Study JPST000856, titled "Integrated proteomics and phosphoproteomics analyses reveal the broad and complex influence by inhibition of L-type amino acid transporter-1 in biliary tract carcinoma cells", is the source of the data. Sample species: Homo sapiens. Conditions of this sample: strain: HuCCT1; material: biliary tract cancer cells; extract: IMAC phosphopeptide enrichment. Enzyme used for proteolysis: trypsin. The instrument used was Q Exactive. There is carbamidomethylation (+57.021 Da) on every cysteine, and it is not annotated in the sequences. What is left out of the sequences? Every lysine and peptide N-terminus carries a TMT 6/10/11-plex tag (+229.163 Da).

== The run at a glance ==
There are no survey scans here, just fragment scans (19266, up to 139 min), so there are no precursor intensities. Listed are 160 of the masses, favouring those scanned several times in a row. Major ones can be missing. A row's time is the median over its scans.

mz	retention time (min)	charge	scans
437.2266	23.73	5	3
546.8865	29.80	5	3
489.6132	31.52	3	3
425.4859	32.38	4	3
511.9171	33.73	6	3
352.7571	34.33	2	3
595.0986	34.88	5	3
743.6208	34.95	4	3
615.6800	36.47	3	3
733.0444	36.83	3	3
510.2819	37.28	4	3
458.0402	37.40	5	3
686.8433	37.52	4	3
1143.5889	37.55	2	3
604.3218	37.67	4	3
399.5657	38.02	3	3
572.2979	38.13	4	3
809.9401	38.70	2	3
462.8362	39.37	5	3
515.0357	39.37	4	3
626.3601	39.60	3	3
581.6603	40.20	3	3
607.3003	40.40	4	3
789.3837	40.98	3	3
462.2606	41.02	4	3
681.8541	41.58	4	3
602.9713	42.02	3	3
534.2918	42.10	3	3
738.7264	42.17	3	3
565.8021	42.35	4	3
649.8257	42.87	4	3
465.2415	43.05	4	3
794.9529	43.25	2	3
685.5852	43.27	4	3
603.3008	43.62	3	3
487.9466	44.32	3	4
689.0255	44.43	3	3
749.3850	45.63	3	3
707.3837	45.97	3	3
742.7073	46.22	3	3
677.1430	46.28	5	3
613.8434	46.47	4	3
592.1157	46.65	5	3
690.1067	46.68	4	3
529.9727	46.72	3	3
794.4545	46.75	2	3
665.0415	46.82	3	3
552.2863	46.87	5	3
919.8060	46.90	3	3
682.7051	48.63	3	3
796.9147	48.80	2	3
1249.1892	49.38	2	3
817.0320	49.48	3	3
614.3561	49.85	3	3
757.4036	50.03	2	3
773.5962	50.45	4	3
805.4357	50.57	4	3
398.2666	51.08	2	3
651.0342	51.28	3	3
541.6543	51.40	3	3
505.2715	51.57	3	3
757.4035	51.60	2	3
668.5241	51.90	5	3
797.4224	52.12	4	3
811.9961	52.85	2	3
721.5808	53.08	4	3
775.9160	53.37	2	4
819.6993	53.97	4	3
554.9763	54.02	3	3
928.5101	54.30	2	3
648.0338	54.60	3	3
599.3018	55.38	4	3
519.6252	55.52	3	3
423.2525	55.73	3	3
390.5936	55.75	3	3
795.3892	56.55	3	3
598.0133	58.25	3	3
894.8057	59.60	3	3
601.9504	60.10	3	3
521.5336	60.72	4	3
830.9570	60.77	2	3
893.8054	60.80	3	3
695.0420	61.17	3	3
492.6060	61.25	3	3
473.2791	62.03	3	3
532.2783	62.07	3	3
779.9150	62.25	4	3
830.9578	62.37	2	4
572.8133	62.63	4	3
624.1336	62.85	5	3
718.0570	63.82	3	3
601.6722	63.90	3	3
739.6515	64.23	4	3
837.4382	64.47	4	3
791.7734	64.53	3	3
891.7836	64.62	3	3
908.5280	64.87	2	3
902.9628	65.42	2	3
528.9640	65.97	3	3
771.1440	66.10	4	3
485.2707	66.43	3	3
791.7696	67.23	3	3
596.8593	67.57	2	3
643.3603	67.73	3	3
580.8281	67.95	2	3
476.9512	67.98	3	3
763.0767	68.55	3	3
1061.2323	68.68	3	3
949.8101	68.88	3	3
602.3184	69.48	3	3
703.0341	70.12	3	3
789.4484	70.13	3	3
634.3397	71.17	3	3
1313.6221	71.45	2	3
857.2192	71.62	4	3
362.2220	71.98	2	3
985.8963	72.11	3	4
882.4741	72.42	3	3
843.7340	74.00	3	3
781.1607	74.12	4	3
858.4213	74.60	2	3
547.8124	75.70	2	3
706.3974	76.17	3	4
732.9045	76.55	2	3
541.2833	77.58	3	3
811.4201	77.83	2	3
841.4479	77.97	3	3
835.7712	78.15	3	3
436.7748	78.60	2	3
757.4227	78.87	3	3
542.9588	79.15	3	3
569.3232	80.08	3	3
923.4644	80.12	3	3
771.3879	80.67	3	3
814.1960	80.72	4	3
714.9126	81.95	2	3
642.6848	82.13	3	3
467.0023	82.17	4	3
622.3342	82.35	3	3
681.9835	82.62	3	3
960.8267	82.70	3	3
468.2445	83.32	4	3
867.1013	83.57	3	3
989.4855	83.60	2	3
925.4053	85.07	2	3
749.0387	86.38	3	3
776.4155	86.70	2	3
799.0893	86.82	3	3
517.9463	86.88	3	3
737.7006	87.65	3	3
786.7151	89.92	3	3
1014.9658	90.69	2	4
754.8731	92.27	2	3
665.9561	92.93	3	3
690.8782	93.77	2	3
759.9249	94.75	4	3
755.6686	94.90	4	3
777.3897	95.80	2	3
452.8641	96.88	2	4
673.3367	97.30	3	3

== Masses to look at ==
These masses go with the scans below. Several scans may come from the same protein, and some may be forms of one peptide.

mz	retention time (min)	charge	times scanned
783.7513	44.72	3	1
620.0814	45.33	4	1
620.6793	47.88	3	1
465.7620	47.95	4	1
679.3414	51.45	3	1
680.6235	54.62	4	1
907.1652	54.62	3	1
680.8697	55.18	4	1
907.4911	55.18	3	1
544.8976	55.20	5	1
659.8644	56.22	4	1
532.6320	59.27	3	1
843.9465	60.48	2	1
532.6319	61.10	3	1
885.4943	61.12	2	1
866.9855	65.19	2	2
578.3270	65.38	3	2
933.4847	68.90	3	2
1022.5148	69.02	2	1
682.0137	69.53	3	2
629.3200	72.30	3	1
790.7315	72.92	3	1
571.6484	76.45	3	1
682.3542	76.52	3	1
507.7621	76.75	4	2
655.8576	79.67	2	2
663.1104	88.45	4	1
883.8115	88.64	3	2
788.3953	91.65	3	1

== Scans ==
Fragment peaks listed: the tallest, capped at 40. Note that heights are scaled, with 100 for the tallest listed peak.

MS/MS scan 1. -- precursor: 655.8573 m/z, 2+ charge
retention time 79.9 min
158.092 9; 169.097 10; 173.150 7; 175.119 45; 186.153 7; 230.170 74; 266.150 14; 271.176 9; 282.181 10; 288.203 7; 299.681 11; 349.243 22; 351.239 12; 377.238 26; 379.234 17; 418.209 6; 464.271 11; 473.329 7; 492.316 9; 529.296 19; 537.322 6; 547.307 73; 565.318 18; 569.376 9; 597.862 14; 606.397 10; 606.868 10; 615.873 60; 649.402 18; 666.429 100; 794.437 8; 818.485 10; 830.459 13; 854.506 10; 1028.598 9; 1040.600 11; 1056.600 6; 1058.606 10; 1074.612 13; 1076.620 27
Annotation: y1 at 175.119 | y2 at 288.203 | y5 at 569.376 | y6 at 666.429 | b1 at 377.238 | b2 at 464.271 | y1-NH3 at 158.092 | y2-NH3 at 271.176 | y6-NH3 at 649.402 | b3-H3PO4 at 547.307 | a1 at 349.243 | p-H3PO4²⁺ at 606.868 | internal-PA at 169.097 | internal-PPA at 266.150 | internal-PAI at 282.181 | internal-PPAI at 379.234 | internal-PPAIL at 492.316 | tag ion at 230.170
Best hit: FST[+79.9663]PPAILR
Confidence: 98%
Source protein: Myb-related protein A (MYBL1, P10243)

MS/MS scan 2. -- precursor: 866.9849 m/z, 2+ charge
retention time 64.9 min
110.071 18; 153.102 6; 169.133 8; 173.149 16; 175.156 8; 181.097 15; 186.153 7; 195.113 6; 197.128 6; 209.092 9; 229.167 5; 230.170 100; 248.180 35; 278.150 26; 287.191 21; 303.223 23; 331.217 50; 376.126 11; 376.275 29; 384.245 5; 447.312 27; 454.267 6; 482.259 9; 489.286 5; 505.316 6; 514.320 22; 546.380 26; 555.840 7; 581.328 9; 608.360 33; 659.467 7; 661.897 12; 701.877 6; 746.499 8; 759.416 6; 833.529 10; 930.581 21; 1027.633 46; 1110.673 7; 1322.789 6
Annotation: y1 at 376.275 | y2 at 447.312 | y3 at 546.380 | y4 at 659.467 | y5 at 746.499 | y6 at 833.529 | y7 at 930.581 | y8 at 1027.633 | y8²⁺ at 514.320 | y11²⁺ at 701.877 | b1 at 331.217 | y8-H2O²⁺ at 505.316 | y9-H3PO4 at 1110.673 | y9-H3PO4²⁺ at 555.840 | b4-H3PO4 at 608.360 | a1 at 303.223 | internal-PP at 195.113 | internal-PPT[+79.9663] at 376.126 | internal-PPSSI at 482.259 | internal-PPSSIV at 581.328 | tag ion at 230.170
Best hit: TPPT[+79.9663]PPSSIVAK
Confidence: 99%
Source protein: PHD finger protein 12 (PHF12, Q96QT6)

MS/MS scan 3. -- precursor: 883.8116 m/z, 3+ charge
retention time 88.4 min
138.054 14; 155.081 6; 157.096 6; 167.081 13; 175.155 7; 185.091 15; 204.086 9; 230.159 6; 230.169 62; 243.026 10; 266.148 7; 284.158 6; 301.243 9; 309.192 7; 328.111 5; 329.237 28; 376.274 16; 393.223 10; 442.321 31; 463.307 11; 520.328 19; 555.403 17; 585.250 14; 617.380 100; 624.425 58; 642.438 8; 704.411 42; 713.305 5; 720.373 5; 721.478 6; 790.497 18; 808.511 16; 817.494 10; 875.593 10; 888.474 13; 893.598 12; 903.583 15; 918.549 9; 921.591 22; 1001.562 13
Annotation: y1 at 376.274 | y2 at 463.307 | y3 at 520.328 | y4 at 617.380 | y4²⁺ at 309.192 | y5 at 704.411 | y6 at 817.494 | y7 at 918.549 | b1 at 329.237 | b2 at 442.321 | b3 at 555.403 | b4-H3PO4 at 624.425 | b5-H3PO4 at 721.478 | b6-H3PO4 at 808.511 | b6-H2O at 888.474 | b7-H3PO4 at 921.591 | b7-H2O at 1001.562 | a1 at 301.243 | internal-PG at 155.081 | internal-VG at 157.096 | internal-PS-H2O at 167.081 | internal-PS at 185.091 | internal-PSV-H2O at 266.148 | internal-PSV at 284.158 | tag ion at 230.169
Best hit: VLLS[+79.9663]PSIPSVGQDQTLSPGSK via the M+1 peak
Confidence: 90%
Not ruled out: VLLSPS[+79.9663]IPSVGQDQTLSPGSK via the M+1 peak (confidence 5%)
Same sequence; the site is what is uncertain.
Source protein: Apoptosis-stimulating of p53 protein 2 (TP53BP2, Q13625)

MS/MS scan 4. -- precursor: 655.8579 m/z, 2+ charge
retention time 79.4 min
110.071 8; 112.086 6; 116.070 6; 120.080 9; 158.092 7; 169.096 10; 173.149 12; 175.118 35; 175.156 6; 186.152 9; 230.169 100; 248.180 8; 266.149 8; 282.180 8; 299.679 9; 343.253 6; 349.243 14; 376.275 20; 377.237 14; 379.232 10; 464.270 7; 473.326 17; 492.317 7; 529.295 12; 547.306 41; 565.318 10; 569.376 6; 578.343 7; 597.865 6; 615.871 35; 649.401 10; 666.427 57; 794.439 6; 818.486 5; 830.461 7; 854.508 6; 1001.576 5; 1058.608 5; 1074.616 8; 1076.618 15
Same precursor as scan 1. The peaks in common include scan 1's b1, b2, y1, y5 and y6.
Annotation: y1 at 175.118 | y5 at 569.376 | y6 at 666.427 | b1 at 377.237 | b2 at 464.270 | y1-NH3 at 158.092 | y6-NH3 at 649.401 | b3-H3PO4 at 547.306 | a1 at 349.243 | internal-PPA at 266.149 | internal-PAI at 282.180 | internal-PPAI at 379.232 | internal-PPAIL at 492.317 | imm. R-NH3 at 112.086 | imm. F at 120.080 | tag ion at 230.169
Best hit: FST[+79.9663]PPAILR
Confidence: 98%
Source protein: Myb-related protein A (MYBL1, P10243)

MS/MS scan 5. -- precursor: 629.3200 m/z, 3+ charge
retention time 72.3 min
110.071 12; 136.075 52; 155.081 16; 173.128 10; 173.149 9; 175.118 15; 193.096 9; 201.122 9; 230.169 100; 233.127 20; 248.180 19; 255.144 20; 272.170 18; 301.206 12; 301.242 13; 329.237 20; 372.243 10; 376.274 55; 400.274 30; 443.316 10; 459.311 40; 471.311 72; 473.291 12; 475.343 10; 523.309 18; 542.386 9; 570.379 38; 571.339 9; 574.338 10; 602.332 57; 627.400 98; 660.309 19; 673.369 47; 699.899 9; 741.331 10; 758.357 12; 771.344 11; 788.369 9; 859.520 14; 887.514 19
Annotation: y1 at 175.118 | y2 at 272.170 | b1 at 329.237 | b2 at 400.274 | b3 at 471.311 | b4 at 570.379 | b5 at 627.400 | b7 at 887.514 | y2-NH3 at 255.144 | y6-H3PO4 at 660.309 | y7-H3PO4 at 788.369 | a1 at 301.242 | a3 at 443.316 | a4 at 542.386 | a7 at 859.520 | internal-GP at 155.081 | imm. Y at 136.075 | tag ion at 230.169
Best hit: VAAVGPYIQS[+79.9663]STMPR
Confidence: 40%
Not ruled out: VAAVGPYIQSS[+79.9663]TMPR (confidence 35%); VAAVGPYIQSST[+79.9663]MPR (confidence 20%)
Same sequence; the site is what is uncertain.
Source protein: Apoptosis-stimulating of p53 protein 2 (TP53BP2, Q13625)

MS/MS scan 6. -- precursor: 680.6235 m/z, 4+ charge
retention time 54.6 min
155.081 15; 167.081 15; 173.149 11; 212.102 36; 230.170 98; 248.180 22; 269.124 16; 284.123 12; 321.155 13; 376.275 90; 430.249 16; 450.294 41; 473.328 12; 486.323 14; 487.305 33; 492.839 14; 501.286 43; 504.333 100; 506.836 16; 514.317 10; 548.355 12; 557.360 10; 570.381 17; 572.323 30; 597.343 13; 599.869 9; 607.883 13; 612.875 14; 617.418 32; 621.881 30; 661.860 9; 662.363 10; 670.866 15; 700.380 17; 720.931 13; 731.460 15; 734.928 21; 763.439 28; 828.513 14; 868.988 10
Annotation: y1 at 376.275 | y2 at 504.333 | y3 at 617.418 | y4 at 731.460 | y5 at 828.513 | b7²⁺ at 670.866 | y2-H2O at 486.323 | y2-NH3 at 487.305 | b4-H3PO4²⁺ at 450.294 | b5-H3PO4²⁺ at 506.836 | b6-H3PO4²⁺ at 557.360 | b6-H2O²⁺ at 597.343 | b7-H3PO4²⁺ at 621.881 | b7-H2O²⁺ at 661.860 | b9-H3PO4²⁺ at 734.928 | b10-H3PO4²⁺ at 763.439 | b12-H3PO4²⁺ at 868.988 | internal-GP at 155.081 | internal-PN at 212.102 | internal-GPN at 269.124 | internal-PEG at 284.123 | tag ion at 230.170 | b7-H2O²⁺ M+1 at 662.363
Best hit: KRSS[+79.9663]ITEPEGPNGPNIQK
Confidence: 70%
Not ruled out: KRS[+79.9663]SITEPEGPNGPNIQK (confidence 30%)
Same sequence; the site is what is uncertain.
Source protein: Apoptosis-stimulating of p53 protein 2 (TP53BP2, Q13625)

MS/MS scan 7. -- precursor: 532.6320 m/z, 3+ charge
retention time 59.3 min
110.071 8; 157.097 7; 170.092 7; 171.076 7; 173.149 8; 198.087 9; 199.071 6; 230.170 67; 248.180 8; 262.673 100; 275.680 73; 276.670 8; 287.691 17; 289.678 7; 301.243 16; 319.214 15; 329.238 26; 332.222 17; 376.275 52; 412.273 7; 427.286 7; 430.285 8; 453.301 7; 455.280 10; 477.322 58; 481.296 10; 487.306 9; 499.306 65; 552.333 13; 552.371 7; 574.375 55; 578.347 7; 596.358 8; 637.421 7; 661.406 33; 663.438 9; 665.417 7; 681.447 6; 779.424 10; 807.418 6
Annotation: y1 at 376.275 | y2 at 477.322 | y3 at 574.375 | y3²⁺ at 287.691 | y4 at 661.406 | b1 at 329.238 | b2 at 430.285 | b5 at 807.418 | b2-H2O at 412.273 | b3-H3PO4 at 499.306 | b4-H3PO4 at 596.358 | a1 at 301.243 | a5 at 779.424 | tag ion at 230.170
Best hit: VTS[+79.9663]PLQSPTK
Confidence: 98%
Source protein: Pleckstrin homology domain-containing family A member 7 (PLEKHA7, Q6IQ23)

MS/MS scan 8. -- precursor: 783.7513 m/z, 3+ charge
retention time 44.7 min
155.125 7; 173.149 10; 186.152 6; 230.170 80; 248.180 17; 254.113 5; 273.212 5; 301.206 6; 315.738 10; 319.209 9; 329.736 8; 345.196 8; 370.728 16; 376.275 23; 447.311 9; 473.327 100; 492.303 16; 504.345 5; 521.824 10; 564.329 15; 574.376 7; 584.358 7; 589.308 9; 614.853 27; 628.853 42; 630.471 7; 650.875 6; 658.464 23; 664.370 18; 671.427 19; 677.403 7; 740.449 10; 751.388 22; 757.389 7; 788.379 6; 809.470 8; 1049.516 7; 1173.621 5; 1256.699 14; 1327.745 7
Annotation: y1 at 376.275 | y2 at 473.327 | y3 at 574.376 | y4 at 671.427 | b1 at 301.206 | b2 at 658.464 | b2²⁺ at 329.736 | b5²⁺ at 492.303 | b7²⁺ at 564.329 | b8 at 1256.699 | b8²⁺ at 628.853 | b9 at 1327.745 | b9²⁺ at 664.370 | y5-H3PO4 at 740.449 | y5-H3PO4²⁺ at 370.728 | a1 at 273.212 | a2 at 630.471 | tag ion at 230.170
Best hit: AKPNNSGEAPSS[+79.9663]PTPK
Confidence: 95%
Source protein: DNA ligase 3 (LIG3, P49916)

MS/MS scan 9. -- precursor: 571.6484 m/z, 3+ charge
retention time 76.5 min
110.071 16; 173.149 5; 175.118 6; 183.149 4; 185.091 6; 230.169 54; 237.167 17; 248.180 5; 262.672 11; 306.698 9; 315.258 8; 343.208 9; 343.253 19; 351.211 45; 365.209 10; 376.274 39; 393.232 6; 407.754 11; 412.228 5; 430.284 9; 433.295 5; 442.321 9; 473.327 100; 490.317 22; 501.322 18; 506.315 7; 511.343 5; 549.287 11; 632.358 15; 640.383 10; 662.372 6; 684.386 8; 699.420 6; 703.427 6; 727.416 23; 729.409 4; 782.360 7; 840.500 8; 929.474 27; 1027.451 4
Annotation: y1 at 175.118 | y3 at 343.208 | b1 at 343.253 | b2 at 430.284 | b3 at 501.322 | b5 at 727.416 | b6 at 840.500 | y4-H3PO4 at 412.228 | y5-H3PO4 at 549.287 | y6-H3PO4 at 662.372 | a1 at 315.258 | a3 at 473.327 | a5 at 699.420 | imm. H at 110.071 | tag ion at 230.169
Best hit: ISAPELLLHS[+79.9663]PAR
Confidence: 99%
Source protein: Zinc finger protein 318 (ZNF318, Q5VUA4)

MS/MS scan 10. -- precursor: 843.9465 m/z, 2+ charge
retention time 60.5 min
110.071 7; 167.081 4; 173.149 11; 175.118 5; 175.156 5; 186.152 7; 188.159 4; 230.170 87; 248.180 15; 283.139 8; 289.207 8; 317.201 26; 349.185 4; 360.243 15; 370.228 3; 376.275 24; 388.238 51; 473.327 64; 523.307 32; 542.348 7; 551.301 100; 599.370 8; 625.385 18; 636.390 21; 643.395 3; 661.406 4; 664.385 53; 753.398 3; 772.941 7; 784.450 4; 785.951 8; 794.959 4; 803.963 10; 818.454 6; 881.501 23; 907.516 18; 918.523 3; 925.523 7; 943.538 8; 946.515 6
Annotation: y1 at 376.275 | y2 at 473.327 | b1 at 317.201 | b2 at 388.238 | b3 at 551.301 | b4 at 664.385 | b6 at 818.454 | b7 at 946.515 | y3-H3PO4 at 542.348 | y4-H3PO4 at 643.395 | y7-H3PO4 at 925.523 | b2-H2O at 370.228 | a1 at 289.207 | a2 at 360.243 | a3 at 523.307 | a4 at 636.390 | a7 at 918.523 | p-H3PO4²⁺ at 794.959 | internal-PGQ at 283.139 | tag ion at 230.170
Best hit: SAYLPGQTS[+79.9663]PK
Confidence: 95%
Not ruled out: SAYLPGQT[+79.9663]SPK (confidence 5%)
Same sequence; the site is what is uncertain.
Source protein: BTB/POZ domain-containing protein 7 (BTBD7, Q9P203)

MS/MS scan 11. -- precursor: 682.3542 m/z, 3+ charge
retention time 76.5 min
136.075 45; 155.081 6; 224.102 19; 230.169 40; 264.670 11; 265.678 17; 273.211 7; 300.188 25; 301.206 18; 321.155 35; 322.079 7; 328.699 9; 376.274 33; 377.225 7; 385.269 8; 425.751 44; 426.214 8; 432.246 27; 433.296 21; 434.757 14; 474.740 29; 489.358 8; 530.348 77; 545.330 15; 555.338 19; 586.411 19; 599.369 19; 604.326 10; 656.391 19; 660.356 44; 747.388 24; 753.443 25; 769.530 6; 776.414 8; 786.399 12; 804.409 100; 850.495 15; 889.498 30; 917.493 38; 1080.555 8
Annotation: y1 at 376.274 | y2 at 433.296 | y3 at 530.348 | y3²⁺ at 265.678 | y6²⁺ at 426.214 | y7²⁺ at 474.740 | b1 at 301.206 | y4-H3PO4 at 599.369 | y4-H3PO4²⁺ at 300.188 | y5-H3PO4 at 656.391 | y5-H3PO4²⁺ at 328.699 | y6-H3PO4 at 753.443 | y6-H3PO4²⁺ at 377.225 | y7-H3PO4 at 850.495 | y7-H3PO4²⁺ at 425.751 | a1 at 273.211 | internal-PG at 155.081 | internal-PGS[+79.9663] at 322.079 | imm. Y at 136.075 | tag ion at 230.169
Best hit: AM[+15.9949]LDSGIYPPGS[+79.9663]PGK via the M+1 peak
Confidence: 35%
Not ruled out: none of these (confidence 65%)
Source protein: SNARE-associated protein Snapin (SNAPIN, O95295), if the peptide is right

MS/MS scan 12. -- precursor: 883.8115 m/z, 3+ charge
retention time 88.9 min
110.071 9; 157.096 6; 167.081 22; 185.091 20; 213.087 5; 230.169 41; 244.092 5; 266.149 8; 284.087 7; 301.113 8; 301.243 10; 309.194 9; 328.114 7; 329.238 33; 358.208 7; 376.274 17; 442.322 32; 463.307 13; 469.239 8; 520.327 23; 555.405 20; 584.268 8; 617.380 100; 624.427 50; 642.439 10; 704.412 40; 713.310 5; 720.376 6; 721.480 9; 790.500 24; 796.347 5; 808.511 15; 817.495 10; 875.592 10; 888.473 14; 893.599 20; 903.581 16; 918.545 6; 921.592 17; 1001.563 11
Annotation: y1 at 376.274 | y2 at 463.307 | y3 at 520.327 | y4 at 617.380 | y4²⁺ at 309.194 | y5 at 704.412 | y6 at 817.495 | y7 at 918.545 | b1 at 329.238 | b2 at 442.322 | b3 at 555.405 | b4-H3PO4 at 624.427 | b5-H3PO4 at 721.480 | b6-H3PO4 at 808.511 | b6-H2O at 888.473 | b7-H3PO4 at 921.592 | b7-H2O at 1001.563 | a1 at 301.243 | internal-VG at 157.096 | internal-PS-H2O at 167.081 | internal-PS at 185.091 | internal-QD at 244.092 | internal-GQD at 301.113 | internal-PSVGQ at 469.239 | internal-PSVGQD at 584.268 | tag ion at 230.169
Best hit: VLLS[+79.9663]PSIPSVGQDQTLSPGSK via the M+1 peak
Confidence: 85%
Not ruled out: VLLSPS[+79.9663]IPSVGQDQTLSPGSK via the M+1 peak (confidence 10%)
Same sequence; the site is what is uncertain.
Source protein: Apoptosis-stimulating of p53 protein 2 (TP53BP2, Q13625)

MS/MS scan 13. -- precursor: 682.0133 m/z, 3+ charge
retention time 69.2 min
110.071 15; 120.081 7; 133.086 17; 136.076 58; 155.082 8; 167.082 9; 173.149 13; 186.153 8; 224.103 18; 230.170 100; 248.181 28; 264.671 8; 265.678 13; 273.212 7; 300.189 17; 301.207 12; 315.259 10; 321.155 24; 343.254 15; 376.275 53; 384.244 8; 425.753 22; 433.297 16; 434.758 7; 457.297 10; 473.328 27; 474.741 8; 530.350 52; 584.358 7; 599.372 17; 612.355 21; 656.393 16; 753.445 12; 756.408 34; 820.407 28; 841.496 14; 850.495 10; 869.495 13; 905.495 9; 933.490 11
Annotation: y1 at 376.275 | y2 at 433.297 | y3 at 530.350 | y3²⁺ at 265.678 | y7²⁺ at 474.741 | b1 at 301.207 | b6 at 820.407 | b7 at 933.490 | y4-H3PO4 at 599.372 | y4-H3PO4²⁺ at 300.189 | y5-H3PO4 at 656.393 | y6-H3PO4 at 753.445 | y7-H3PO4 at 850.495 | y7-H3PO4²⁺ at 425.753 | b2-CH4SO at 384.244 | b4-CH4SO at 612.355 | b6-CH4SO at 756.408 | b7-CH4SO at 869.495 | a1 at 273.212 | a7 at 905.495 | internal-PG at 155.082 | imm. Y at 136.076 | tag ion at 230.170
Best hit: AM[+15.9949]LDSGIYPPGS[+79.9663]PGK
Confidence: 99%
Source protein: SNARE-associated protein Snapin (SNAPIN, O95295)

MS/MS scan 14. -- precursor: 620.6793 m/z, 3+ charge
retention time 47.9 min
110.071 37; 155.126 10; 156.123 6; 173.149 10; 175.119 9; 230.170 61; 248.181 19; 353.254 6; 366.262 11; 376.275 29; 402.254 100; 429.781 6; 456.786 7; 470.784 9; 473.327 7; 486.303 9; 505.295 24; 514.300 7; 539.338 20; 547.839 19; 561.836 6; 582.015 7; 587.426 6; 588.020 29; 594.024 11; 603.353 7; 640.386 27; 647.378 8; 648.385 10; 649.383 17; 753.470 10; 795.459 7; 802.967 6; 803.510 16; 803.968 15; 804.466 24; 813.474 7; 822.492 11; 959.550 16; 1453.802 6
Annotation: y1 at 376.275 | y2 at 539.338 | y3 at 640.386 | y4 at 753.470 | b1 at 587.426 | b3²⁺ at 402.254 | b4²⁺ at 470.784 | y5-H3PO4 at 822.492 | y6-H3PO4 at 959.550 | b5-H3PO4²⁺ at 505.295 | b6-H3PO4²⁺ at 561.836 | p-H3PO4³⁺ at 588.020 | imm. H at 110.071 | tag ion at 230.170
Best hit: KTDHS[+79.9663]ITYK
Confidence: 99%
Source protein: Isoform B0 of Neuropilin-2 (NRP2, O60462-4)

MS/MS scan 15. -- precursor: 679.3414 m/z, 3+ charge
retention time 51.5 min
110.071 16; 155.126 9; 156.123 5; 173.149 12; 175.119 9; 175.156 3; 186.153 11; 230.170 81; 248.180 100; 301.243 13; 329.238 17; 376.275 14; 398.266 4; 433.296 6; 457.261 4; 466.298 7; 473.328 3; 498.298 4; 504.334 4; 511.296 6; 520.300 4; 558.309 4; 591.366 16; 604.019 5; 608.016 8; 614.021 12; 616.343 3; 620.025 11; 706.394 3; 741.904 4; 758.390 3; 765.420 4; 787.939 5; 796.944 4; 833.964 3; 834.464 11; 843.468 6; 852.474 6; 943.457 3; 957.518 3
Annotation: no assignments
Best hit: none found

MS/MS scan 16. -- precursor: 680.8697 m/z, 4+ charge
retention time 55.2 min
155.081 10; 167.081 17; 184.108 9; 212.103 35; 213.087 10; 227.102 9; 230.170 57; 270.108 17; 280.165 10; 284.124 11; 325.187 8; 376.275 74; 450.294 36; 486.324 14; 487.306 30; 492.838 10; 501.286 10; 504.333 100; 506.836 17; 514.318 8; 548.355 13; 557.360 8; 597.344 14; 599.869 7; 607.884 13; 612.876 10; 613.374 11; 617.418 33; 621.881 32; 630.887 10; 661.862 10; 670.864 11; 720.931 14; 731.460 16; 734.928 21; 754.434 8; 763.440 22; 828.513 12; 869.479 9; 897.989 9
Annotation: y1 at 376.275 | y2 at 504.333 | y3 at 617.418 | y4 at 731.460 | y5 at 828.513 | b7²⁺ at 670.864 | y2-H2O at 486.324 | y2-NH3 at 487.306 | b4-H3PO4²⁺ at 450.294 | b5-H3PO4²⁺ at 506.836 | b6-H3PO4²⁺ at 557.360 | b6-H2O²⁺ at 597.344 | b7-H3PO4²⁺ at 621.881 | b7-H2O²⁺ at 661.862 | b9-H3PO4²⁺ at 734.928 | b10-H3PO4²⁺ at 763.440 | b12-H3PO4²⁺ at 869.479 | b13-H3PO4²⁺ at 897.989 | internal-GP at 155.081 | internal-PN-CO at 184.108 | internal-PN at 212.103 | internal-PN[+0.9840] at 213.087 | internal-EP at 227.102 | internal-GPN[+0.9840] at 270.108 | internal-PEG at 284.124 | internal-PNI at 325.187 | tag ion at 230.170
Best hit: KRSS[+79.9663]ITEPEGPN[+0.9840]GPNIQK
Confidence: 90%
Source protein: Apoptosis-stimulating of p53 protein 2 (TP53BP2, Q13625)

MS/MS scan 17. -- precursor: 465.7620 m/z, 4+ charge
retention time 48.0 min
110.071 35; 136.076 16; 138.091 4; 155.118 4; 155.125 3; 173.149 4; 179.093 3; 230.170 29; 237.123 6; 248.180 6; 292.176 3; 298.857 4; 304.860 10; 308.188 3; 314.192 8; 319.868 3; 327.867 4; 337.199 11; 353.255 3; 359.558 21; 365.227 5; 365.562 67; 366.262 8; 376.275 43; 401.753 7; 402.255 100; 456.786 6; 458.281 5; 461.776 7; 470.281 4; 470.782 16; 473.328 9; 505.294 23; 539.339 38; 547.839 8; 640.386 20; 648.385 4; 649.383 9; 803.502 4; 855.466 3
The same neutral mass as scan 14, at another charge and at about the same time. The peaks in common include that scan's b3²⁺, b4²⁺, y1, y2 and y3.
Annotation: y1 at 376.275 | y2 at 539.339 | y3 at 640.386 | b3 at 803.502 | b3²⁺ at 402.255 | b4²⁺ at 470.782 | b4³⁺ at 314.192 | b4-H2O²⁺ at 461.776 | b5-H3PO4²⁺ at 505.294 | imm. H at 110.071 | imm. Y at 136.076 | tag ion at 230.170
Best hit: KTDHS[+79.9663]ITYK
Confidence: 99%
Source protein: Isoform B0 of Neuropilin-2 (NRP2, O60462-4)

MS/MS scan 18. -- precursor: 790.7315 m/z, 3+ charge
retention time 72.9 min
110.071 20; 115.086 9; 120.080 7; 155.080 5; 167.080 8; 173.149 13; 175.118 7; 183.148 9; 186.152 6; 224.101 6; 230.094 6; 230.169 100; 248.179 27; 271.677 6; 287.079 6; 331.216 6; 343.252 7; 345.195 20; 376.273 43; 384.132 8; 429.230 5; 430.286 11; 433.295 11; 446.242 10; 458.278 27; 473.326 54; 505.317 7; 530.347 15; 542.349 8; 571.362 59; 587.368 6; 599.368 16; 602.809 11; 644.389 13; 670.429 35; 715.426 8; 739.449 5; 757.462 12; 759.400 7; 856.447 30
Annotation: y1 at 376.273 | y2 at 473.326 | b1 at 345.195 | b2 at 458.278 | b3 at 571.362 | b4 at 670.429 | b5 at 757.462 | y3-H3PO4 at 542.349 | y3-H3PO4²⁺ at 271.677 | y4-H3PO4 at 599.368 | y5-H3PO4 at 759.400 | y6-H3PO4 at 856.447 | b5-H2O at 739.449 | a2 at 430.286 | tag ion at 230.169
Best hit: DLLVSSGSNNSLPCGS[+79.9663]PK
Confidence: 99%
Source protein: Protein PRR14L (PRR14L, Q5THK1)

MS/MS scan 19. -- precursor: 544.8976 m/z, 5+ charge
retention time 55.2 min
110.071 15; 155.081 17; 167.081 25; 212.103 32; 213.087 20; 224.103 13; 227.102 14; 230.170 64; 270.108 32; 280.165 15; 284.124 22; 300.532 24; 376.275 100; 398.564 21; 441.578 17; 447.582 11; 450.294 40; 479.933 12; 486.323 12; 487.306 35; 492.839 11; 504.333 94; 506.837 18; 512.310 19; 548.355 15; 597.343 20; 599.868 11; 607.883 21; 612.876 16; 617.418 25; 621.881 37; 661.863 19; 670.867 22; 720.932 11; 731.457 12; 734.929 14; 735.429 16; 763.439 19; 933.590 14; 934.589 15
Annotation: y1 at 376.275 | y2 at 504.333 | y3 at 617.418 | y4 at 731.457 | b7²⁺ at 670.867 | b7³⁺ at 447.582 | b8³⁺ at 479.933 | y2-H2O at 486.323 | y2-NH3 at 487.306 | b4-H3PO4²⁺ at 450.294 | b5-H3PO4²⁺ at 506.837 | b6-H2O²⁺ at 597.343 | b7-H3PO4²⁺ at 621.881 | b7-H2O²⁺ at 661.863 | b9-H3PO4²⁺ at 734.929 | b10-H3PO4²⁺ at 763.439 | internal-GP at 155.081 | internal-PN at 212.103 | internal-EP at 227.102 | internal-PEG at 284.124 | tag ion at 230.170 | b9-H3PO4²⁺ M+1 at 735.429
Best hit: KRSS[+79.9663]ITEPEGPNGPNIQK via the M+1 peak
Confidence: 45%
Not ruled out: KRS[+79.9663]SITEPEGPN[+0.9840]GPNIQK (confidence 35%); KRS[+79.9663]SITEPEGPNGPNIQK via the M+1 peak (confidence 15%)
Source protein: Apoptosis-stimulating of p53 protein 2 (TP53BP2, Q13625)

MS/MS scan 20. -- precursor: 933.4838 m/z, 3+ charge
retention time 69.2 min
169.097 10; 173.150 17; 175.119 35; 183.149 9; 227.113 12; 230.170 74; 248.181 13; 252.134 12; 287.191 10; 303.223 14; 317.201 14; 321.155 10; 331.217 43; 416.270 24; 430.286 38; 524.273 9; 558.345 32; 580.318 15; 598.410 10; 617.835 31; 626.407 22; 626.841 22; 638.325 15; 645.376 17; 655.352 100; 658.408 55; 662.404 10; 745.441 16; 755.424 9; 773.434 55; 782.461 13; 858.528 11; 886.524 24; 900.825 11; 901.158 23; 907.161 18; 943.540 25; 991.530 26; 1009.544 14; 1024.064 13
Annotation: y1 at 175.119 | y6 at 655.352 | b1 at 331.217 | b2 at 430.286 | b3 at 558.345 | b4 at 645.376 | b5 at 773.434 | b6 at 886.524 | b7 at 943.540 | y6-NH3 at 638.325 | y10-H3PO4 at 991.530 | y12-H3PO4²⁺ at 617.835 | b5-H2O at 755.424 | a1 at 303.223 | a5 at 745.441 | a6 at 858.528 | p-H3PO4³⁺ at 900.825 | internal-GPP at 252.134 | internal-PPLTD at 524.273 | tag ion at 230.170 | p-H3PO4³⁺ M+1 at 901.158
Best hit: TVQSQIGPPLTDSRPLGS[+79.9663]PPNATR
Confidence: 50%
Not ruled out: TVQSQIGPPLTDS[+79.9663]RPLGSPPNATR (confidence 25%); TVQSQIGPPLT[+79.9663]DSRPLGSPPNATR (confidence 15%)
Same sequence; the site is what is uncertain.
Source protein: PHD finger protein 12 (PHF12, Q96QT6)

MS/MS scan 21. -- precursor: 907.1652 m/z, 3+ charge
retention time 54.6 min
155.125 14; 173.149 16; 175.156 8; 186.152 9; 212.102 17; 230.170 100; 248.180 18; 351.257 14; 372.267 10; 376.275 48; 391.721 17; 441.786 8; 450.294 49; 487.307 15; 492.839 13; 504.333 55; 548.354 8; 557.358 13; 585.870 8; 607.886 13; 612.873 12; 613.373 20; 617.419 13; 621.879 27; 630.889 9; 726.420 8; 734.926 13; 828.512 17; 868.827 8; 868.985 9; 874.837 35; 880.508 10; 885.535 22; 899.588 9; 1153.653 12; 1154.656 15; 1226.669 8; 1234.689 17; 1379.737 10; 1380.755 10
Against scan 16, the neutral mass is about 0.98 Da lighter. Recurring here: that scan's y1, y2, y3 and y5.
Annotation: y1 at 376.275 | y2 at 504.333 | y3 at 617.419 | y5 at 828.512 | y6 at 885.535 | y9 at 1153.653 | y11 at 1379.737 | b2²⁺ at 372.267 | y2-NH3 at 487.307 | b4-H3PO4 at 899.588 | b4-H3PO4²⁺ at 450.294 | b6-H3PO4²⁺ at 557.358 | b7-H3PO4²⁺ at 621.879 | b9-H3PO4²⁺ at 734.926 | b12-H3PO4²⁺ at 868.985 | internal-PN at 212.102 | tag ion at 230.170 | y9 M+1 at 1154.656
Best hit: KRSS[+79.9663]ITEPEGPNGPNIQK
Confidence: 85%
Not ruled out: KRS[+79.9663]SITEPEGPNGPNIQK (confidence 10%)
Same sequence; the site is what is uncertain.
Source protein: Apoptosis-stimulating of p53 protein 2 (TP53BP2, Q13625)

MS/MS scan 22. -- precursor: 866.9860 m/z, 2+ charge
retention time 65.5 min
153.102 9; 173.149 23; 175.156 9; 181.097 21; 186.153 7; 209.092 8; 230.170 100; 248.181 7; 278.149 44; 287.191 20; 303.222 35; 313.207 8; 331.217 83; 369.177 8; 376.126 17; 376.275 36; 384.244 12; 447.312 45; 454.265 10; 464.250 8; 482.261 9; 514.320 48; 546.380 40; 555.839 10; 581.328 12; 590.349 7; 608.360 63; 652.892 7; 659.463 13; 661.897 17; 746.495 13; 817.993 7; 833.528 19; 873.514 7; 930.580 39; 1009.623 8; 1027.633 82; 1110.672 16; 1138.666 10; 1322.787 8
The same precursor as scan 2. Shared peaks include scan 2's y2, y3, y4, y5, y6, y7, y8 and y8²⁺.
Annotation: y1 at 376.275 | y2 at 447.312 | y3 at 546.380 | y4 at 659.463 | y5 at 746.495 | y6 at 833.528 | y7 at 930.580 | y8 at 1027.633 | y8²⁺ at 514.320 | b1 at 331.217 | y8-H2O at 1009.623 | y9-H3PO4 at 1110.672 | y9-H3PO4²⁺ at 555.839 | y11-H3PO4²⁺ at 652.892 | b4-H3PO4 at 608.360 | a1 at 303.222 | p-H3PO4²⁺ at 817.993 | internal-PPSS at 369.177 | internal-PPT[+79.9663] at 376.126 | internal-PPSSI at 482.261 | internal-PPSSIV at 581.328 | tag ion at 230.170
Best hit: TPPT[+79.9663]PPSSIVAK
Confidence: 98%
Source protein: PHD finger protein 12 (PHF12, Q96QT6)

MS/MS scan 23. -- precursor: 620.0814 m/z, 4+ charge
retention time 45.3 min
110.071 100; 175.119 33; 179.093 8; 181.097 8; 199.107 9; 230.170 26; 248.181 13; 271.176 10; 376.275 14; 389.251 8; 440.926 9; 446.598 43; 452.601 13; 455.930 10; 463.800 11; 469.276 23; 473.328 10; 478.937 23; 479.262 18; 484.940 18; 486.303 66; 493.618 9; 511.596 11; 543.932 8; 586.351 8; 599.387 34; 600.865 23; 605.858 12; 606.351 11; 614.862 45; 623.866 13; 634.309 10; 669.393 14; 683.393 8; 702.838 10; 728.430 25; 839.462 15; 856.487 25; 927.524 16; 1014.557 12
Annotation: y1 at 175.119 | y3 at 389.251 | y4 at 486.303 | y5 at 599.387 | y6 at 728.430 | y7 at 856.487 | y8 at 927.524 | y9 at 1014.557 | y2-NH3 at 271.176 | y4-NH3 at 469.276 | y7-NH3 at 839.462 | b4-H3PO4²⁺ at 463.800 | b7-H3PO4²⁺ at 586.351 | b8-H3PO4²⁺ at 614.862 | b9-H3PO4²⁺ at 683.393 | internal-PT-H2O at 181.097 | internal-PT at 199.107 | imm. H at 110.071 | tag ion at 230.170
Best hit: RKNS[+79.9663]TGSGHSAQELPTIR
Confidence: 85%
Not ruled out: RKNSTGS[+79.9663]GHSAQELPTIR (confidence 10%)
Same sequence; the site is what is uncertain.
Source protein: Unconventional prefoldin RPB5 interactor 1 (URI1, O94763)

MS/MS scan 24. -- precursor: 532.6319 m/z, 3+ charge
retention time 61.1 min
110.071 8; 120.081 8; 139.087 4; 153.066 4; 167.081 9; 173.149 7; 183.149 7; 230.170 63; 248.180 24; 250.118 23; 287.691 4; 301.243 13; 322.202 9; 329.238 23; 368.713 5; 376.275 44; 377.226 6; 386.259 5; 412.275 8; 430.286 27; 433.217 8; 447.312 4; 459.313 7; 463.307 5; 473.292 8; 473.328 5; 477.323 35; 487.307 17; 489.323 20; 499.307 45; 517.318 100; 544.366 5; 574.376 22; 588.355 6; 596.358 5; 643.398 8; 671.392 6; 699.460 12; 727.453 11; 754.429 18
Same precursor as scan 7, but 2 min later. A modification may sit on another residue here, which would move the fragments between the two sites. Recurring here: scan 7's b1, b2, y1, y2, y3 and y3²⁺.
Annotation: y1 at 376.275 | y2 at 477.323 | y3 at 574.376 | y3²⁺ at 287.691 | b1 at 329.238 | b2 at 430.286 | b3 at 517.318 | b5 at 727.453 | y2-H2O at 459.313 | y4-H3PO4 at 643.398 | y4-H3PO4²⁺ at 322.202 | b2-H2O at 412.275 | b3-H2O at 499.307 | b4-H2O at 596.358 | a1 at 301.243 | a3 at 489.323 | a5 at 699.460 | tag ion at 230.170
Best hit: VTSPLQS[+79.9663]PTK
Confidence: 99%
Source protein: Pleckstrin homology domain-containing family A member 7 (PLEKHA7, Q6IQ23)

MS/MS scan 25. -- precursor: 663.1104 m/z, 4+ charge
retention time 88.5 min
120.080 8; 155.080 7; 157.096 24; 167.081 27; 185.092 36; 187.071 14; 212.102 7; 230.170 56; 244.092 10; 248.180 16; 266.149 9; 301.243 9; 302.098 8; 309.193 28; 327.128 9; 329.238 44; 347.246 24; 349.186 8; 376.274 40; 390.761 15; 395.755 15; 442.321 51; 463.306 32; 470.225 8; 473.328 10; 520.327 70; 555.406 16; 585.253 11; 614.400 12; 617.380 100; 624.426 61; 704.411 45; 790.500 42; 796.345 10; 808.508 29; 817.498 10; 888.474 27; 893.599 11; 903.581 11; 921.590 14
Annotation: y1 at 376.274 | y2 at 463.306 | y3 at 520.327 | y4 at 617.380 | y4²⁺ at 309.193 | y5 at 704.411 | y6 at 817.498 | b1 at 329.238 | b2 at 442.321 | b3 at 555.406 | b4-H3PO4 at 624.426 | b6-H3PO4 at 808.508 | b6-H2O at 888.474 | b7-H3PO4 at 921.590 | a1 at 301.243 | internal-PG at 155.080 | internal-VG at 157.096 | internal-PS-H2O at 167.081 | internal-PS at 185.092 | internal-QD at 244.092 | tag ion at 230.170
Best hit: VLLS[+79.9663]PSIPSVGQDQTLSPGSK via the M+1 peak
Confidence: 98%
Source protein: Apoptosis-stimulating of p53 protein 2 (TP53BP2, Q13625)

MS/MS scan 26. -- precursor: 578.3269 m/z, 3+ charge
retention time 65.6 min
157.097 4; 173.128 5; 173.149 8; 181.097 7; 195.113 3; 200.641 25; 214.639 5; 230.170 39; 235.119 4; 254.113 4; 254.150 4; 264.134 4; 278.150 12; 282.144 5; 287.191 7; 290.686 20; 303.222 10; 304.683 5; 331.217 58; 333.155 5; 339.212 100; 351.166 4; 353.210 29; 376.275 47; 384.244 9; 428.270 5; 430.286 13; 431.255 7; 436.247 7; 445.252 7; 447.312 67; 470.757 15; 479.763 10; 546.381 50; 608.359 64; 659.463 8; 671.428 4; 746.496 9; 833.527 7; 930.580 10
Same neutral mass as scan 22, in a different charge state and at about the same time. Shared peaks include scan 22's b1, y1, y2, y3, y4, y5, y6 and y7.
Annotation: y1 at 376.275 | y2 at 447.312 | y3 at 546.381 | y4 at 659.463 | y5 at 746.496 | y6 at 833.527 | y7 at 930.580 | b1 at 331.217 | b2 at 428.270 | y2-NH3 at 430.286 | b4-H3PO4 at 608.359 | a1 at 303.222 | internal-PP at 195.113 | internal-PPS-H2O at 264.134 | internal-PPS at 282.144 | tag ion at 230.170
Best hit: TPPT[+79.9663]PPSSIVAK
Confidence: 99%
Source protein: PHD finger protein 12 (PHF12, Q96QT6)

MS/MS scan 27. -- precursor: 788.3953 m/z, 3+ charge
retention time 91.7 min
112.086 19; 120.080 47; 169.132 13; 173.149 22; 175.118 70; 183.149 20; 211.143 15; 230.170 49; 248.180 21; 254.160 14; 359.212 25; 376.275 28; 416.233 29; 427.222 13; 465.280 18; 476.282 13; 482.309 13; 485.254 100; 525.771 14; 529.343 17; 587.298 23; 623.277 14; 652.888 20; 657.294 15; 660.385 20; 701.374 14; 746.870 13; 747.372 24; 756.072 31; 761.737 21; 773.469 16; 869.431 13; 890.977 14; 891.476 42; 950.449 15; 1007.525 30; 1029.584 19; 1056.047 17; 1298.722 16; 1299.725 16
Annotation: y1 at 175.118 | y4 at 529.343 | y5 at 660.385 | y6 at 773.469 | y8 at 1029.584 | y11 at 1298.722 | y15²⁺ at 890.977 | b1 at 359.212 | b2 at 416.233 | b3-H3PO4 at 485.254 | b6-H3PO4²⁺ at 427.222 | b9-H2O²⁺ at 623.277 | b12-H3PO4²⁺ at 746.870 | imm. R-NH3 at 112.086 | tag ion at 230.170 | y11 M+1 at 1299.725
Best hit: EGS[+79.9663]PRDNPTAQQIMQLLR
Confidence: 99%
Source protein: Golgin subfamily A member 2 (GOLGA2, Q08379)

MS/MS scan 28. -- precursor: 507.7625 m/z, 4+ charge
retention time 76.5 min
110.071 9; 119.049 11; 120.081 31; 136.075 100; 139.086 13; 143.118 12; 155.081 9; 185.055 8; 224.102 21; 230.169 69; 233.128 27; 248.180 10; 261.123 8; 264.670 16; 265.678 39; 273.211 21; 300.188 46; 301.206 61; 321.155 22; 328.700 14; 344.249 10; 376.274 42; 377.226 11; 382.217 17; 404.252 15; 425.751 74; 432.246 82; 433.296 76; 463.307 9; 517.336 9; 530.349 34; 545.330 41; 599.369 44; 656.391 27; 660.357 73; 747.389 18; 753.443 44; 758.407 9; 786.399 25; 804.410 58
Against scan 13, the neutral mass is about 16.00 Da lighter. Shared peaks include scan 13's b1, y1, y2, y3 and y3²⁺. Moved by the same mass: scan 13's b6 to 804.410.
Annotation: y1 at 376.274 | y2 at 433.296 | y3 at 530.349 | y3²⁺ at 265.678 | b1 at 301.206 | b2 at 432.246 | b3 at 545.330 | b4 at 660.357 | b5 at 747.389 | b6 at 804.410 | y4-H3PO4 at 599.369 | y4-H3PO4²⁺ at 300.188 | y5-H3PO4 at 656.391 | y5-H3PO4²⁺ at 328.700 | y6-H3PO4 at 753.443 | y6-H3PO4²⁺ at 377.226 | y7-H3PO4²⁺ at 425.751 | b6-H2O at 786.399 | a1 at 273.211 | a2 at 404.252 | a3 at 517.336 | internal-PG at 155.081 | internal-YP-CO at 233.128 | internal-YP at 261.123 | imm. Y at 136.075 | tag ion at 230.169
Best hit: AMLDSGIYPPGS[+79.9663]PGK
Confidence: 99%
Source protein: SNARE-associated protein Snapin (SNAPIN, O95295)

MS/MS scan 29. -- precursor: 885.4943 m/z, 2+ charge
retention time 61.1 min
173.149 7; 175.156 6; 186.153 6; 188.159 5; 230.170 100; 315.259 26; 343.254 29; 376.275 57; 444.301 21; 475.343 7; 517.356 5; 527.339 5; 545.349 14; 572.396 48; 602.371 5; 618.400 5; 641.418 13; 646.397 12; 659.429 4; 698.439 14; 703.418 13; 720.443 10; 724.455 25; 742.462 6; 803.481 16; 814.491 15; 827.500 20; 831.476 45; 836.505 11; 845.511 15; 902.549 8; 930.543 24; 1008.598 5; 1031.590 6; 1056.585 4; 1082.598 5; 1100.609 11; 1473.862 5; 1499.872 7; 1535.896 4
Annotation: y1 at 376.275 | y2 at 475.343 | y3 at 572.396 | b1 at 343.254 | b2 at 444.301 | b3 at 545.349 | b4 at 646.397 | b5 at 703.418 | b6 at 831.476 | b7 at 930.543 | b8 at 1031.590 | y4-H3PO4 at 641.418 | y5-H3PO4 at 742.462 | b3-H2O at 527.339 | b9-H3PO4 at 1100.609 | a1 at 315.259 | a3 at 517.356 | a4 at 618.400 | a6 at 803.481 | a7 at 902.549 | p-H3PO4²⁺ at 836.505 | tag ion at 230.170
Best hit: LTTTGQVTS[+79.9663]PVK
Confidence: 95%
Source protein: DNA ligase 3 (LIG3, P49916)

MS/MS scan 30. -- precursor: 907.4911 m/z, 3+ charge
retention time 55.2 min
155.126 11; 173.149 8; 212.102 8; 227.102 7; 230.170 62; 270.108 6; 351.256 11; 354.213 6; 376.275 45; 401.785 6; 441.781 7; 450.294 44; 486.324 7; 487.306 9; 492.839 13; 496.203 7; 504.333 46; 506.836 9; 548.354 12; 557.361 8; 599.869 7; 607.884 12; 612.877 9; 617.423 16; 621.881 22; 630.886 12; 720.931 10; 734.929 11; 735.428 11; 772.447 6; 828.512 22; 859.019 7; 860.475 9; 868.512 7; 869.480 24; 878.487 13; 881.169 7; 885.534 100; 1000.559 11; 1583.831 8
The same neutral mass as scan 16, in a different charge state and at about the same time. A modification may sit on another residue here, which would move the fragments between the two sites. Recurring here: scan 16's y1, y2, y3 and y5.
Annotation: y1 at 376.275 | y2 at 504.333 | y3 at 617.423 | y5 at 828.512 | y6 at 885.534 | y7 at 1000.559 | y2-H2O at 486.324 | y2-NH3 at 487.306 | y6-NH3 at 868.512 | b4-H2O²⁺ at 450.294 | b5-H2O²⁺ at 506.836 | b6-H3PO4²⁺ at 557.361 | b7-H3PO4²⁺ at 621.881 | b9-H3PO4²⁺ at 734.929 | b12-H3PO4²⁺ at 869.480 | internal-PN at 212.102 | internal-EP at 227.102 | internal-GPN[+0.9840] at 270.108 | internal-PEGPN[+0.9840] at 496.203 | tag ion at 230.170 | b9-H3PO4²⁺ M+1 at 735.428
Best hit: KRSSIT[+79.9663]EPEGPN[+0.9840]GPNIQK
Confidence: 80%
Not ruled out: KRSS[+79.9663]ITEPEGPNGPNIQK via the M+1 peak (confidence 5%); none of these (confidence 15%)
Source protein: Apoptosis-stimulating of p53 protein 2 (TP53BP2, Q13625)

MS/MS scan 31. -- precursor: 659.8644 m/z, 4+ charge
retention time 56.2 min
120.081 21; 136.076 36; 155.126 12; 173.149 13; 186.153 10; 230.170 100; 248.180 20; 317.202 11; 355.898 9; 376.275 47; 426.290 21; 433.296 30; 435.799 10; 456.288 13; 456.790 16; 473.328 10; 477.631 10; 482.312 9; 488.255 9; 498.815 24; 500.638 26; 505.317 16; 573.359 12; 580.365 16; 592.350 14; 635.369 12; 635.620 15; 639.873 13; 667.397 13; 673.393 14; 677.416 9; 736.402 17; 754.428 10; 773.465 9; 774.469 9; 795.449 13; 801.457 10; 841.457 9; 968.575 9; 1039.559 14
Annotation: y1 at 376.275 | y2 at 433.296 | y3 at 580.365 | y4 at 667.397 | y5 at 754.428 | y6 at 841.457 | y8 at 1039.559 | b2 at 488.255 | b6³⁺ at 477.631 | p-H3PO4⁴⁺ at 635.369 | imm. F at 120.081 | tag ion at 230.170 | p-H3PO4⁴⁺ M+1 at 635.620
Best hit: EEVKKES[+79.9663]PTSSSFGK
Confidence: 95%
Source protein: Zinc finger protein 318 (ZNF318, Q5VUA4)

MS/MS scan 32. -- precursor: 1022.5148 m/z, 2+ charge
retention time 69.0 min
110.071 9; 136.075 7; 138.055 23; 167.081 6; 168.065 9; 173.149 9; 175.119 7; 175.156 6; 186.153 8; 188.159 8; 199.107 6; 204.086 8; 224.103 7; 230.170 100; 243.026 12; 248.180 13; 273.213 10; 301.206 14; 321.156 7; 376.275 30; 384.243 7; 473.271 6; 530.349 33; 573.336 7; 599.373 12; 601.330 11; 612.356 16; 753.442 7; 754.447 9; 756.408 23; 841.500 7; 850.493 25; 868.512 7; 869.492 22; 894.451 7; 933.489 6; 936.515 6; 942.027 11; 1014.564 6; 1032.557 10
The same neutral mass as scan 13, in a different charge state and at about the same time. The peaks in common include scan 13's b1, b7, y1 and y3.
Annotation: y1 at 376.275 | y3 at 530.349 | b1 at 301.206 | b7 at 933.489 | y4-H3PO4 at 599.373 | y6-H3PO4 at 753.442 | y7-H3PO4 at 850.493 | b2-CH4SO at 384.243 | b4-CH4SO at 612.356 | b6-CH4SO at 756.408 | b7-CH4SO at 869.492 | b8-CH4SO at 1032.557 | a1 at 273.213 | imm. Y at 136.075 | tag ion at 230.170
Best hit: AM[+15.9949]LDSGIYPPGS[+79.9663]PGK
Confidence: 98%
Source protein: SNARE-associated protein Snapin (SNAPIN, O95295)

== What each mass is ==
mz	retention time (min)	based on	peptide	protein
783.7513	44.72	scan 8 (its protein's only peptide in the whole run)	AKPNNSGEAPSS[+79.9663]PTPK	LIG3 (rests on one peptide)
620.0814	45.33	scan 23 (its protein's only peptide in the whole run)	RKNS[+79.9663]TGSGHSAQELPTIR (site uncertain)	URI1 (rests on one peptide)
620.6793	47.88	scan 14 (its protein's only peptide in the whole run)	KTDHS[+79.9663]ITYK	NRP2 (rests on one peptide)
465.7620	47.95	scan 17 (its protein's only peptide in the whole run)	KTDHS[+79.9663]ITYK	NRP2 (rests on one peptide)
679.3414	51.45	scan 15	no label	-
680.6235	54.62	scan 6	KRSS[+79.9663]ITEPEGPNGPNIQK (site uncertain)	TP53BP2
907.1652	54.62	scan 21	KRSS[+79.9663]ITEPEGPNGPNIQK (site uncertain)	TP53BP2
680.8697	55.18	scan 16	KRSS[+79.9663]ITEPEGPN[+0.9840]GPNIQK	TP53BP2
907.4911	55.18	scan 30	KRSSIT[+79.9663]EPEGPN[+0.9840]GPNIQK (modification uncertain)	TP53BP2
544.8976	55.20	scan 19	KRSS[+79.9663]ITEPEGPNGPNIQK via the M+1 peak (modification uncertain)	TP53BP2
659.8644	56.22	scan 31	EEVKKES[+79.9663]PTSSSFGK	ZNF318
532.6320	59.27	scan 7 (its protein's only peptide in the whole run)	VTS[+79.9663]PLQSPTK	PLEKHA7 (rests on one peptide)
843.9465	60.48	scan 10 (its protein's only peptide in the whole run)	SAYLPGQTS[+79.9663]PK (site uncertain)	BTBD7 (rests on one peptide)
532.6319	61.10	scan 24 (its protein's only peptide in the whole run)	VTSPLQS[+79.9663]PTK	PLEKHA7 (rests on one peptide)
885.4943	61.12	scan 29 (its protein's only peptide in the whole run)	LTTTGQVTS[+79.9663]PVK	LIG3 (rests on one peptide)
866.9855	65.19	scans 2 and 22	TPPT[+79.9663]PPSSIVAK	PHF12
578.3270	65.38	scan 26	TPPT[+79.9663]PPSSIVAK	PHF12
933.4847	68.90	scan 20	TVQSQIGPPLTDSRPLGS[+79.9663]PPNATR (site uncertain)	PHF12
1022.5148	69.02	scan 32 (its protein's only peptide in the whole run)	AM[+15.9949]LDSGIYPPGS[+79.9663]PGK	SNAPIN (rests on one peptide)
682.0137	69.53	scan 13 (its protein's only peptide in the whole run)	AM[+15.9949]LDSGIYPPGS[+79.9663]PGK	SNAPIN (rests on one peptide)
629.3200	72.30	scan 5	VAAVGPYIQS[+79.9663]STMPR (site uncertain)	TP53BP2
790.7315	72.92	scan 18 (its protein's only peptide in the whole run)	DLLVSSGSNNSLPCGS[+79.9663]PK	PRR14L (rests on one peptide)
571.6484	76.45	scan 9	ISAPELLLHS[+79.9663]PAR	ZNF318
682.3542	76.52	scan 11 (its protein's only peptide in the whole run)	AM[+15.9949]LDSGIYPPGS[+79.9663]PGK via the M+1 peak (only a guess)	SNAPIN, if the peptide is right (rests on one peptide)
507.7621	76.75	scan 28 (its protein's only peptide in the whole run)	AMLDSGIYPPGS[+79.9663]PGK	SNAPIN (rests on one peptide)
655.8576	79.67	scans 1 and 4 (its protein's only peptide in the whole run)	FST[+79.9663]PPAILR	MYBL1 (rests on one peptide)
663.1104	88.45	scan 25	VLLS[+79.9663]PSIPSVGQDQTLSPGSK via the M+1 peak	TP53BP2
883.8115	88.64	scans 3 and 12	VLLS[+79.9663]PSIPSVGQDQTLSPGSK via the M+1 peak (site uncertain)	TP53BP2
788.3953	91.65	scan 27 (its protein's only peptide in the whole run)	EGS[+79.9663]PRDNPTAQQIMQLLR	GOLGA2 (rests on one peptide)

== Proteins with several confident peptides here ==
- Scans 2, 20, 22 and 26: 2 peptides of PHD finger protein 12 (PHF12, Q96QT6). These scans cover residues 645-668 and 877-888 of its 1004 residues.
- Scans 3, 5, 6, 12, 16, 19, 21, 25 and 30: 3 peptides of Apoptosis-stimulating of p53 protein 2 (TP53BP2, Q13625). These scans cover residues 344-358, 553-573 and 734-751 of its 1128 residues.
- Scans 8 and 29: 2 peptides of DNA ligase 3 (LIG3, P49916). These scans cover residues 202-213 and 231-246 of its 1009 residues.
- Scans 9 and 31: 2 peptides of Zinc finger protein 318 (ZNF318, Q5VUA4). These scans cover residues 1261-1275 and 1887-1899 of its 2279 residues.